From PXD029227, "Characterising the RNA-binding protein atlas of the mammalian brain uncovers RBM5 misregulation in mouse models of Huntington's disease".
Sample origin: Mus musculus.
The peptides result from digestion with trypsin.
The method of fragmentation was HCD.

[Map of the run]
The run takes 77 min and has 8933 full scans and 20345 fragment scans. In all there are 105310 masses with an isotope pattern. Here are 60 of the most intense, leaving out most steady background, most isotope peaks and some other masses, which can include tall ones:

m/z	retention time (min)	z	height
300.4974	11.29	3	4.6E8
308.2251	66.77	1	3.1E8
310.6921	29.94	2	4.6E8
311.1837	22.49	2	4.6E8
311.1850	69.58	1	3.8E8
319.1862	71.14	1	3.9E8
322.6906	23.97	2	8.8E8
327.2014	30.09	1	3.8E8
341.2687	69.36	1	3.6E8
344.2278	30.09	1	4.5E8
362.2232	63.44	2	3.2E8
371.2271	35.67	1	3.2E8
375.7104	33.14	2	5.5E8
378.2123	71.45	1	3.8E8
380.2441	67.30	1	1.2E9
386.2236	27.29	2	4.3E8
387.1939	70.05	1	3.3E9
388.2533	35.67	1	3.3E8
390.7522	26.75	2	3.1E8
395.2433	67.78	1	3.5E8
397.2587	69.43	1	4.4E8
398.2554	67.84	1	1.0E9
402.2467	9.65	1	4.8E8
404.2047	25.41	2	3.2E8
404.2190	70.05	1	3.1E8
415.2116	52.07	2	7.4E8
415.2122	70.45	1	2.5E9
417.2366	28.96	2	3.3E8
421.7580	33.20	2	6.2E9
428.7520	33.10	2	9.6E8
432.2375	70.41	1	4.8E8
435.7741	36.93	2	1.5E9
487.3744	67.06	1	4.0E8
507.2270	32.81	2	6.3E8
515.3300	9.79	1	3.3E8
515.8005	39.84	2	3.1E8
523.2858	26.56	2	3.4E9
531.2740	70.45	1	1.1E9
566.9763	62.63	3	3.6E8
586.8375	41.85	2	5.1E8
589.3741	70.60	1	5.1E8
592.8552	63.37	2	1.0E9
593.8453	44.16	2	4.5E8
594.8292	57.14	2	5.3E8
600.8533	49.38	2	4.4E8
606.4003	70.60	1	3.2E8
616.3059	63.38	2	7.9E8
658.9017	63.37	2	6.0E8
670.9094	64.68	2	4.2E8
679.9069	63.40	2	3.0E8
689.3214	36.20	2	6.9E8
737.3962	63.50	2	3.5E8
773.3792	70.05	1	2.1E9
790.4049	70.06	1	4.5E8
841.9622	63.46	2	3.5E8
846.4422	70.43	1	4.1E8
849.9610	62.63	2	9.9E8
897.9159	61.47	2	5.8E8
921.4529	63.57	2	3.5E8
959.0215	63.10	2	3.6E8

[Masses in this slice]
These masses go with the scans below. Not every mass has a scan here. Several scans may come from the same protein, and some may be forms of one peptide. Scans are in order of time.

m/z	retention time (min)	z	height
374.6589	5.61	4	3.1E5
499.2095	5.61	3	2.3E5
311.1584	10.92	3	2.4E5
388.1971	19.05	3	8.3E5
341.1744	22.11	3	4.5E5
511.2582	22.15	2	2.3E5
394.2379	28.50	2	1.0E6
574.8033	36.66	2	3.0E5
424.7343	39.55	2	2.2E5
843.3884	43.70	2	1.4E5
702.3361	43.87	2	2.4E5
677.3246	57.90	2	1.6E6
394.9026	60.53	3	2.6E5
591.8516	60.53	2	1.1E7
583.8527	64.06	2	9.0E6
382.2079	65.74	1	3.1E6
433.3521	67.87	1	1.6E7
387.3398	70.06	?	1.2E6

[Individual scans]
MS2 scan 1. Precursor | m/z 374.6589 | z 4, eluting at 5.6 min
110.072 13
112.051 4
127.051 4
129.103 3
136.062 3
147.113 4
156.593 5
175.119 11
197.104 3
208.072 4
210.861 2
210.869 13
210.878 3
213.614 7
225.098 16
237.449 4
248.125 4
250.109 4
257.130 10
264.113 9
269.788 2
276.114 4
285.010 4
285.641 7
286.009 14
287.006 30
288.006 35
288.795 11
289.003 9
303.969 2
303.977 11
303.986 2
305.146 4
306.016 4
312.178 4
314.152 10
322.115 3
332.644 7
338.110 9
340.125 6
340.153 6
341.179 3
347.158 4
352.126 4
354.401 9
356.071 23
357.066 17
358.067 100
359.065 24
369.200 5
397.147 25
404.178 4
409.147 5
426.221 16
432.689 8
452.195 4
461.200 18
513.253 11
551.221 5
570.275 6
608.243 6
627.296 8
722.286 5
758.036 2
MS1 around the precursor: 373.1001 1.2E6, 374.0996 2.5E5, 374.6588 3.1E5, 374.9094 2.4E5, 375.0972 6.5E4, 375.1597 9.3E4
Interpreted peaks: [(175.119, "y(1) +R"), (312.178, "y(2) +H"), (156.593, "y(2)^2+"), (369.200, "y(3) +G"), (426.221, "y(4) +G"), (213.614, "y(4)^2+"), (513.253, "y(5) +S"), (257.130, "y(5)^2+"), (570.275, "y(6) +G"), (285.641, "y(6)^2+"), (627.296, "y(7) +G"), (314.152, "y(7)^2+"), (225.098, "b(2) +SH"), (340.125, "b(3) +D"), (397.147, "b(4) +G"), (551.221, "b(6) +PG"), (276.114, "b(6)^2+"), (608.243, "b(7) +G"), (722.286, "b(8) +N"), (248.125, "y(5)-H2O^2+"), (305.146, "y(7)-H2O^2+"), (322.115, "b(3)-H2O"), (197.104, "a(2)"), (110.072, "imm. H")]
Best match: SHDGPGGNM[+15.9949]GGSGGHR 99%
Protein: Serine/threonine-protein phosphatase 1 regulatory subunit 10 (Ppp1r10, Q80W00)

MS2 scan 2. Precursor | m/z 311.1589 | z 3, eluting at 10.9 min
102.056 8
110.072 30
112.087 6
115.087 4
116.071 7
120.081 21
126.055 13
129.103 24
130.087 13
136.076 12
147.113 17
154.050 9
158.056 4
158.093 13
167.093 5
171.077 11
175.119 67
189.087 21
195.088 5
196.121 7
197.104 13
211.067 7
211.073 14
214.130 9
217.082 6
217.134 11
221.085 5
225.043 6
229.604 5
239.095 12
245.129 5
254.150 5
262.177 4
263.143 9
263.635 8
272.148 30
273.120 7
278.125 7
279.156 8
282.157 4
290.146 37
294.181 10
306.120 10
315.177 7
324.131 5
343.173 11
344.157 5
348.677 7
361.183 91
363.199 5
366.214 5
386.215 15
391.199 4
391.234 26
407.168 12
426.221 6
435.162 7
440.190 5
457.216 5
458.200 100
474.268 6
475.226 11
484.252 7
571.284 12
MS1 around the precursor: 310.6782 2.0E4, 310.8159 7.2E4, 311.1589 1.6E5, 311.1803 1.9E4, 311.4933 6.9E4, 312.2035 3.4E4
Interpreted peaks: [(175.119, "y(1) +R"), (290.146, "y(2) +D"), (361.183, "y(3) +A"), (474.268, "y(4) +I"), (214.130, "b(2) +GR"), (343.173, "b(3) +E"), (458.200, "b(4) +D"), (229.604, "b(4)^2+"), (571.284, "b(5) +I"), (158.093, "y(1)-NH3"), (273.120, "y(2)-NH3"), (344.157, "y(3)-NH3"), (196.121, "b(2)-H2O"), (197.104, "b(2)-NH3"), (440.190, "b(4)-H2O"), (315.177, "a(3)"), (102.056, "imm. E"), (112.087, "imm. R-NH3")]
Best match: GREDIADR 99%
Protein: Ras/Rap GTPase-activating protein SynGAP (Syngap1, F6SEU4)

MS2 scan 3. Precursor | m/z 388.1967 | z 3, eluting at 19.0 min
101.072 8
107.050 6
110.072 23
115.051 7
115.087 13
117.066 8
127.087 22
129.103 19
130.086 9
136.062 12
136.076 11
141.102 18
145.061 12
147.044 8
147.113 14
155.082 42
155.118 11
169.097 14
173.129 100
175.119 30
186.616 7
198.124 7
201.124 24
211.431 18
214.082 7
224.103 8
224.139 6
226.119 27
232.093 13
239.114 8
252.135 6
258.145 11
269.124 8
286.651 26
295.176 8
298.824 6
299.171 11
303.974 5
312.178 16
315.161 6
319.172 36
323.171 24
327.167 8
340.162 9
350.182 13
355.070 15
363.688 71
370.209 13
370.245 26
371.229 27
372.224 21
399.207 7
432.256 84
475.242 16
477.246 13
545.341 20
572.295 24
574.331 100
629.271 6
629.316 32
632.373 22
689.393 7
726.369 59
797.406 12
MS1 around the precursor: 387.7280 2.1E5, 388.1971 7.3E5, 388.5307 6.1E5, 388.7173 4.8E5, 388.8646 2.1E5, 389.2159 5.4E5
Interpreted peaks: [(175.119, "y(1) +R"), (312.178, "y(2) +H"), (475.242, "y(3) +Y"), (572.295, "y(4) +P"), (286.651, "y(4)^2+"), (629.316, "y(5) +G"), (315.161, "y(5)^2+"), (726.369, "y(6) +P"), (363.688, "y(6)^2+"), (797.406, "y(7) +A"), (399.207, "y(7)^2+"), (350.182, "y(10)^3+ +PGP"), (115.051, "b(2) +GG"), (269.124, "b(4) +PG"), (226.119, "internal GPA"), (252.135, "internal PGP"), (323.171, "internal PGPA"), (477.246, "internal PGPAPG"), (110.072, "imm. H"), (136.076, "imm. Y")]
Best match: GGPGPAPGPYHR 99%
Protein: Serine/threonine-protein phosphatase 1 regulatory subunit 10 (Ppp1r10, Q80W00)

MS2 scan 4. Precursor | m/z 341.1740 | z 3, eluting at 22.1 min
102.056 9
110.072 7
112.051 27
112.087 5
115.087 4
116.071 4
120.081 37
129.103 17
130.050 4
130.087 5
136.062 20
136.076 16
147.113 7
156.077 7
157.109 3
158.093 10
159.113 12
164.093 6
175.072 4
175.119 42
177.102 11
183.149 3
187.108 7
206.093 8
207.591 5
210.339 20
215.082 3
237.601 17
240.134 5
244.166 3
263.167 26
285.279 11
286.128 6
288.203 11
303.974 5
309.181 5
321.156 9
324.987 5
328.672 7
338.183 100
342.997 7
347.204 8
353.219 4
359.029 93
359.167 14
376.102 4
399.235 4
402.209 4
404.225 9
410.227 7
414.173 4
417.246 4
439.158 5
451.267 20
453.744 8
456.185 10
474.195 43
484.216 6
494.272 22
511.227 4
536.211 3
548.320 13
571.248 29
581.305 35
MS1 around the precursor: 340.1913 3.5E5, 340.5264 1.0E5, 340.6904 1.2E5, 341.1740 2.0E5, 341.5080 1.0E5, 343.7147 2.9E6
Interpreted peaks: [(175.119, "y(1) +R"), (338.183, "y(2) +Y"), (451.267, "y(3) +L"), (548.320, "y(4) +P"), (410.227, "y(6)^2+ +RD"), (453.744, "y(7)^2+ +S"), (359.167, "b(3) +DSR"), (474.195, "b(4) +D"), (237.601, "b(4)^2+"), (571.248, "b(5) +P"), (286.128, "b(5)^2+"), (157.109, "y(1)-H2O"), (158.093, "y(1)-NH3"), (321.156, "y(2)-NH3"), (456.185, "b(4)-H2O"), (175.072, "a(2)"), (112.087, "imm. R-NH3"), (136.076, "imm. Y")]
Best match: DSRDPLYR 99%
Protein: Nuclear receptor coactivator 5 (Ncoa5, Q91W39)

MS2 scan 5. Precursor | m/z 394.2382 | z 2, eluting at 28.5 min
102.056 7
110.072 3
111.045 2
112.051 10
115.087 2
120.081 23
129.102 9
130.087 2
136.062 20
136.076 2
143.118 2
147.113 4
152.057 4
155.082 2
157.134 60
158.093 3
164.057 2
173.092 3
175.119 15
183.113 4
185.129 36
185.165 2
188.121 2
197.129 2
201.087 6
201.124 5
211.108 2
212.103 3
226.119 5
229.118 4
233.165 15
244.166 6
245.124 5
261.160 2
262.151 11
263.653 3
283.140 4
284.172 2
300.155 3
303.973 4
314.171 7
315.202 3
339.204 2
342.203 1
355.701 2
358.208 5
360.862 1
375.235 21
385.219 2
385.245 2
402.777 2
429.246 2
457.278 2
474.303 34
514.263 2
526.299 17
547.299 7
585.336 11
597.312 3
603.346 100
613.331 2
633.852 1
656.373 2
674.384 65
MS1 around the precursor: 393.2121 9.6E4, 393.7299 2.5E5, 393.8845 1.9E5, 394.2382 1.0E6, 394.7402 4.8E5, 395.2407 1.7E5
Interpreted peaks: [(175.119, "y(1) +R"), (262.151, "y(2) +S"), (375.235, "y(3) +L"), (474.303, "y(4) +V"), (603.346, "y(5) +E"), (674.384, "y(6) +A"), (185.129, "b(2) +LA"), (314.171, "b(3) +E"), (158.093, "y(1)-NH3"), (245.124, "y(2)-NH3"), (358.208, "y(3)-NH3"), (457.278, "y(4)-NH3"), (585.336, "y(5)-H2O"), (656.373, "y(6)-H2O"), (157.134, "a(2)"), (173.092, "internal AE-CO"), (183.113, "internal LS-H2O"), (201.087, "internal AE"), (201.124, "internal LS"), (211.108, "internal EV-H2O"), (229.118, "internal EV"), (300.155, "internal AEV"), (342.203, "internal EVL"), (102.056, "imm. E")]
Best match: LAEVLSR 99%
Protein: FAST kinase domain-containing protein 2, mitochondrial (Fastkd2, Q922E6)

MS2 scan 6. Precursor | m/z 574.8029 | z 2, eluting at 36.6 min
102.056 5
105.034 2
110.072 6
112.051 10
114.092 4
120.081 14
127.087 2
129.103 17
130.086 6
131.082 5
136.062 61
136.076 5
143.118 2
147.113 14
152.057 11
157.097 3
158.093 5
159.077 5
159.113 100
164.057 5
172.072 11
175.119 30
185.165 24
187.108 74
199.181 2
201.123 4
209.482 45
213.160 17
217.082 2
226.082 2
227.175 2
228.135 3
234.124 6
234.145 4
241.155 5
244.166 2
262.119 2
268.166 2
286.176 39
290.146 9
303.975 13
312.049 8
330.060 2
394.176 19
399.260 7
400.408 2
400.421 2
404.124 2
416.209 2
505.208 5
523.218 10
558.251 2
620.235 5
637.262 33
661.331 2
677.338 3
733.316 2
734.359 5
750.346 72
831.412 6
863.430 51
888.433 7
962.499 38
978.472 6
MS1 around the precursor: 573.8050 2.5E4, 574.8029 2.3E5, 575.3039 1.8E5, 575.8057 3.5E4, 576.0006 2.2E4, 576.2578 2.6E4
Interpreted peaks: [(147.113, "y(1) +K"), (234.145, "y(2) +S"), (394.176, "y(3) +C[+57.0215]"), (523.218, "y(4) +E"), (637.262, "y(5) +N"), (750.346, "y(6) +L"), (863.430, "y(7) +L"), (962.499, "y(8) +V"), (187.108, "b(2) +SV"), (286.176, "b(3) +V"), (399.260, "b(4) +L"), (129.103, "y(1)-H2O"), (130.086, "y(1)-NH3"), (505.208, "y(4)-H2O"), (620.235, "y(5)-NH3"), (733.316, "y(6)-NH3"), (268.166, "b(3)-H2O"), (159.113, "a(2)"), (185.165, "internal VL-CO"), (199.181, "internal LL-CO"), (213.160, "internal VL"), (227.175, "internal LL"), (228.135, "internal LN"), (404.124, "internal NEC[+57.0215]"), (102.056, "imm. E")]
Best match: SVVLLNEC[+57.0215]SK 99%
Protein: FAST kinase domain-containing protein 2, mitochondrial (Fastkd2, Q922E6)

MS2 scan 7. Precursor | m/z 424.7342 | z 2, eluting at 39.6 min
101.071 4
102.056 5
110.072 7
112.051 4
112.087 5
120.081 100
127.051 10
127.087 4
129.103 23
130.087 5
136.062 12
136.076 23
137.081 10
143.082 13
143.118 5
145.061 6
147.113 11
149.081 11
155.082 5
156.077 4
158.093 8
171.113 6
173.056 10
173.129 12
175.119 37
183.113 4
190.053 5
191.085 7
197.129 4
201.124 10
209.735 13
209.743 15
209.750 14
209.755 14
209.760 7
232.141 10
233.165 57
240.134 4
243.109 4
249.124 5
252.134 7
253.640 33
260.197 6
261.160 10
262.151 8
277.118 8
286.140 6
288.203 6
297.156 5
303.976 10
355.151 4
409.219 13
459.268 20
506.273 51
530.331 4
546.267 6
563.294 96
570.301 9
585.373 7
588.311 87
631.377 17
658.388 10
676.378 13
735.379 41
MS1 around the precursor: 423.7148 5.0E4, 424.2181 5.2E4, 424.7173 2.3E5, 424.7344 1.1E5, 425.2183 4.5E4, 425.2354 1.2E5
Interpreted peaks: [(175.119, "y(1) +R"), (232.141, "y(2) +G"), (459.268, "y(4) +NI"), (588.311, "y(5) +E"), (735.379, "y(6) +F"), (261.160, "b(2) +LF"), (158.093, "y(1)-NH3"), (570.301, "y(5)-H2O"), (233.165, "a(2)"), (102.056, "imm. E"), (112.087, "imm. R-NH3"), (120.081, "imm. F")]
Best match: LFENIGR 95%
Protein: Serine/threonine-protein kinase STK11 (Stk11, Q9WTK7)

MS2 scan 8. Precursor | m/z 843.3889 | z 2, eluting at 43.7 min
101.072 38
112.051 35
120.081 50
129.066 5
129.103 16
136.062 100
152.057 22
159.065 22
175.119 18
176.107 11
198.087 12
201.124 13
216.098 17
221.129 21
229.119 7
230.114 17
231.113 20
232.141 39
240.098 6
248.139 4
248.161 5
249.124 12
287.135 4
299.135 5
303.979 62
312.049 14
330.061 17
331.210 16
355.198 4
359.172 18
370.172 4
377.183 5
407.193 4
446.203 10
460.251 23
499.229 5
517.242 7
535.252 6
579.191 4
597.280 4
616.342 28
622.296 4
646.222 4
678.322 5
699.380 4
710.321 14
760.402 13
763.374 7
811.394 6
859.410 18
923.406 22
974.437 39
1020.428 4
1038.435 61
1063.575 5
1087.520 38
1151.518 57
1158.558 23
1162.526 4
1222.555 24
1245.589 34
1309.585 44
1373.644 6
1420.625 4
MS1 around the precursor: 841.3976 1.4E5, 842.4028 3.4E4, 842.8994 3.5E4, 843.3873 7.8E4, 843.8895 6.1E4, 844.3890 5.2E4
Interpreted peaks: [(175.119, "y(1) +R"), (232.141, "y(2) +G"), (331.210, "y(3) +V"), (460.251, "y(4) +E"), (616.342, "y(6) +GV"), (1038.435, "y(9) +DC[+57.0215]M[+15.9949]"), (1151.518, "y(10) +L"), (1222.555, "y(11) +A"), (1309.585, "y(12) +S"), (249.124, "b(2) +FT"), (377.183, "b(3) +Q"), (535.252, "b(5) +SA"), (699.380, "y(7)-CH4SO"), (859.410, "y(8)-CH4SO"), (974.437, "y(9)-CH4SO"), (1020.428, "y(9)-H2O"), (1087.520, "y(10)-CH4SO"), (1158.558, "y(11)-CH4SO"), (1245.589, "y(12)-CH4SO"), (1373.644, "y(13)-CH4SO"), (1420.625, "y(13)-NH3"), (710.321, "y(13)-H2O^2+"), (231.113, "b(2)-H2O"), (359.172, "b(3)-H2O"), (446.203, "b(4)-H2O"), (517.242, "b(5)-H2O"), (1162.526, "b(11)-CH4SO"), (221.129, "a(2)"), (198.087, "internal QS-H2O"), (201.124, "internal LD-CO"), (216.098, "internal QS"), (229.119, "internal LD"), (230.114, "internal TQ"), (287.135, "internal QSA"), (101.072, "imm. Q"), (120.081, "imm. F")]
Best match: FTQSALDC[+57.0215]M[+15.9949]GVEVGR 99%
Protein: Dynactin subunit 1 (Dctn1, O08788)

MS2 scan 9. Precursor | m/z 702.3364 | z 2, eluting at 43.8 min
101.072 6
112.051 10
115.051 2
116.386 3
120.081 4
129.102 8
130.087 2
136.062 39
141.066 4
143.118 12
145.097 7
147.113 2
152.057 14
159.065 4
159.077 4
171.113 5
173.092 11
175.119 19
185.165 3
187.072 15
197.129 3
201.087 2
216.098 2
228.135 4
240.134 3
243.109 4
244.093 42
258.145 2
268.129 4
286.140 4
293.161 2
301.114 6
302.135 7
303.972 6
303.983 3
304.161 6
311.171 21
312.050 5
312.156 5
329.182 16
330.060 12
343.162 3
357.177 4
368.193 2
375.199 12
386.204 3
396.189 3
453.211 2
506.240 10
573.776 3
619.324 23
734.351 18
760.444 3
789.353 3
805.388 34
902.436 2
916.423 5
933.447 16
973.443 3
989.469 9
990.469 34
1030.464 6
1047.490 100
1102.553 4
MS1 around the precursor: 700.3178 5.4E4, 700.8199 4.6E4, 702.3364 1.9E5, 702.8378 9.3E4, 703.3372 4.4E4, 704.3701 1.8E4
Interpreted peaks: [(175.119, "y(1) +R"), (304.161, "y(2) +E"), (375.199, "y(3) +A"), (506.240, "y(4) +M"), (619.324, "y(5) +L"), (734.351, "y(6) +D"), (805.388, "y(7) +A"), (933.447, "y(8) +Q"), (990.469, "y(9) +G"), (1047.490, "y(10) +G"), (187.072, "b(2) +AD"), (244.093, "b(3) +G"), (357.177, "b(4) +L"), (916.423, "y(8)-NH3"), (973.443, "y(9)-NH3"), (1030.464, "y(10)-NH3"), (396.189, "b(5)-H2O"), (453.211, "b(6)-H2O"), (159.077, "a(2)"), (216.098, "a(3)"), (329.182, "a(4)"), (115.051, "internal GG"), (143.118, "internal GL-CO"), (171.113, "internal GL"), (173.092, "internal AE-CO"), (201.087, "internal AE"), (228.135, "internal GLG"), (243.109, "internal GGQ"), (286.140, "internal DGL"), (343.162, "internal DGLG"), (101.072, "imm. Q")]
Best match: ADGLGGQADLMAER 99%
Protein: Synaptic vesicle glycoprotein 2B (Sv2b, Q8BG39)

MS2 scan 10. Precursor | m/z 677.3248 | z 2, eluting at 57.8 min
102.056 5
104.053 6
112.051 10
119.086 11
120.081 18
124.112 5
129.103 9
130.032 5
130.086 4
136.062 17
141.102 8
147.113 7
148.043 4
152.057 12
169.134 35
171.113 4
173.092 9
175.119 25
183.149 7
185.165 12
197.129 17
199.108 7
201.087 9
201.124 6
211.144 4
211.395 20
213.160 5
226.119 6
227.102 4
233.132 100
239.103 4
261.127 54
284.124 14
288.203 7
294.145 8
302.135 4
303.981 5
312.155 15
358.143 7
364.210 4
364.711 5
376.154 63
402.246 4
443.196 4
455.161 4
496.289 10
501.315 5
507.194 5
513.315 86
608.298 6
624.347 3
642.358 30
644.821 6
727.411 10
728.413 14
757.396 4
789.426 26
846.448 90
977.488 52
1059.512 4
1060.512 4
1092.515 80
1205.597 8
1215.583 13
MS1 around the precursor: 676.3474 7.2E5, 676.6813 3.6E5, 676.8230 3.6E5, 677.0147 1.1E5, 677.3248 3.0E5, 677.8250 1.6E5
Interpreted peaks: no assignments
Best match: no peptide assigned

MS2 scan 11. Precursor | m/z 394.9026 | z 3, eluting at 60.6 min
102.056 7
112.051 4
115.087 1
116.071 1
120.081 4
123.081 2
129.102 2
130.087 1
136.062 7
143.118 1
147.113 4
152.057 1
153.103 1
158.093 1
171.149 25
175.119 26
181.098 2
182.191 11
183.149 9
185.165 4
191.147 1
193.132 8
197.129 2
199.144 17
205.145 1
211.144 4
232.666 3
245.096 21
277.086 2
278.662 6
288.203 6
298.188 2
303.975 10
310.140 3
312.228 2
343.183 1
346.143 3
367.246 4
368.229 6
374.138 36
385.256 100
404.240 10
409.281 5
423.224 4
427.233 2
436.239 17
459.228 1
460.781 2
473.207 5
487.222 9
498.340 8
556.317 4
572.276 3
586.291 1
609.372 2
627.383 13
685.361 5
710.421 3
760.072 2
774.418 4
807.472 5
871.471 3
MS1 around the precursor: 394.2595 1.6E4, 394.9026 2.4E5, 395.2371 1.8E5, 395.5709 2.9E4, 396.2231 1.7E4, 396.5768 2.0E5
Interpreted peaks: [(175.119, "y(1) +R"), (288.203, "y(2) +I"), (385.256, "y(3) +P"), (193.132, "y(3)^2+"), (498.340, "y(4) +L"), (627.383, "y(5) +E"), (774.418, "y(6) +M[+15.9949]"), (871.471, "y(7) +P"), (436.239, "y(7)^2+"), (199.144, "b(2) +VV"), (312.228, "b(3) +L"), (409.281, "b(4) +P"), (556.317, "b(5) +M[+15.9949]"), (685.361, "b(6) +E"), (158.093, "y(1)-NH3"), (367.246, "y(3)-H2O"), (368.229, "y(3)-NH3"), (609.372, "y(5)-H2O"), (710.421, "y(6)-CH4SO"), (807.472, "y(7)-CH4SO"), (404.240, "y(7)-CH4SO^2+"), (427.233, "y(7)-H2O^2+"), (171.149, "a(2)"), (183.149, "internal LP-CO"), (211.144, "internal LP"), (245.096, "internal PM[+15.9949]"), (277.086, "internal M[+15.9949]E"), (374.138, "internal PM[+15.9949]E"), (487.222, "internal LPM[+15.9949]E"), (102.056, "imm. E")]
Best match: VVLPM[+15.9949]ELPIR 99%
Protein: Cytochrome c oxidase subunit 2 (Mtco2, P00405)

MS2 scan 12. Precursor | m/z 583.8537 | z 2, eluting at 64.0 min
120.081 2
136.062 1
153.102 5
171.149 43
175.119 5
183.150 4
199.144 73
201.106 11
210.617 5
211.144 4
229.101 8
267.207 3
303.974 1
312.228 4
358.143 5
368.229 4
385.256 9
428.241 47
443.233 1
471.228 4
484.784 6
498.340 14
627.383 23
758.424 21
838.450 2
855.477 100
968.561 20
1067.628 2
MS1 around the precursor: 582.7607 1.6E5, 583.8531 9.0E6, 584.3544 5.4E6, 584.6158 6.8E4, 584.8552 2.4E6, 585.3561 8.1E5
Against scan 11, the neutral mass is about 15.99 Da lighter. Shared peaks include that scan's b(2), b(3), y(1), y(3), y(4) and y(5). Moved by the same mass, divided by the ion's charge: that scan's y(6) to 758.424, y(7) to 855.477, y(7)^2+ to 428.241.
Interpreted peaks: [(175.119, "y(1) +R"), (385.256, "y(3) +PI"), (498.340, "y(4) +L"), (627.383, "y(5) +E"), (758.424, "y(6) +M"), (855.477, "y(7) +P"), (428.241, "y(7)^2+"), (968.561, "y(8) +L"), (484.784, "y(8)^2+"), (1067.628, "y(9) +V"), (199.144, "b(2) +VV"), (312.228, "b(3) +L"), (368.229, "y(3)-NH3"), (838.450, "y(7)-NH3"), (171.149, "a(2)"), (183.150, "internal LP-CO"), (201.106, "internal PM-CO"), (211.144, "internal LP"), (229.101, "internal PM"), (358.143, "internal PME"), (471.228, "internal LPME")]
Best match: VVLPMELPIR 99%
Protein: Cytochrome c oxidase subunit 2 (Mtco2, P00405)

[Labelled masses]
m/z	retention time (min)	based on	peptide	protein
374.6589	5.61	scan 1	SHDGPGGNM[+15.9949]GGSGGHR	Ppp1r10
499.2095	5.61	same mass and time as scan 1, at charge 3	SHDGPGGNM[+15.9949]GGSGGHR	Ppp1r10
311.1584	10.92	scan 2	GREDIADR	Syngap1
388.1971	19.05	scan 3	GGPGPAPGPYHR	Ppp1r10
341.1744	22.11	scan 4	DSRDPLYR	Ncoa5
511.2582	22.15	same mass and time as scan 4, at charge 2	DSRDPLYR	Ncoa5
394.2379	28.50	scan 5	LAEVLSR	Fastkd2
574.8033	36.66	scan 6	SVVLLNEC[+57.0215]SK	Fastkd2
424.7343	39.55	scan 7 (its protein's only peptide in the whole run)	LFENIGR	Stk11 (rests on one peptide)
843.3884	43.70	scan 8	FTQSALDC[+57.0215]M[+15.9949]GVEVGR	Dctn1
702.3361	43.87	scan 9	ADGLGGQADLMAER	Sv2b
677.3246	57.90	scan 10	unknown	-
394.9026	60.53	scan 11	VVLPM[+15.9949]ELPIR	Mtco2
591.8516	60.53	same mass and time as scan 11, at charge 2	VVLPM[+15.9949]ELPIR	Mtco2
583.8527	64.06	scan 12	VVLPMELPIR	Mtco2
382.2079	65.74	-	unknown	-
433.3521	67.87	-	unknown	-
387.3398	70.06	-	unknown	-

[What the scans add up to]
- Scans 1 and 3: 2 peptides of Serine/threonine-protein phosphatase 1 regulatory subunit 10 (Ppp1r10, Q80W00). These scans cover residues 694-705 and 781-796 of its 888 residues.
- Scans 5 and 6: 2 peptides of FAST kinase domain-containing protein 2, mitochondrial (Fastkd2, Q922E6). These scans cover residues 345-354 and 561-567 of its 689 residues.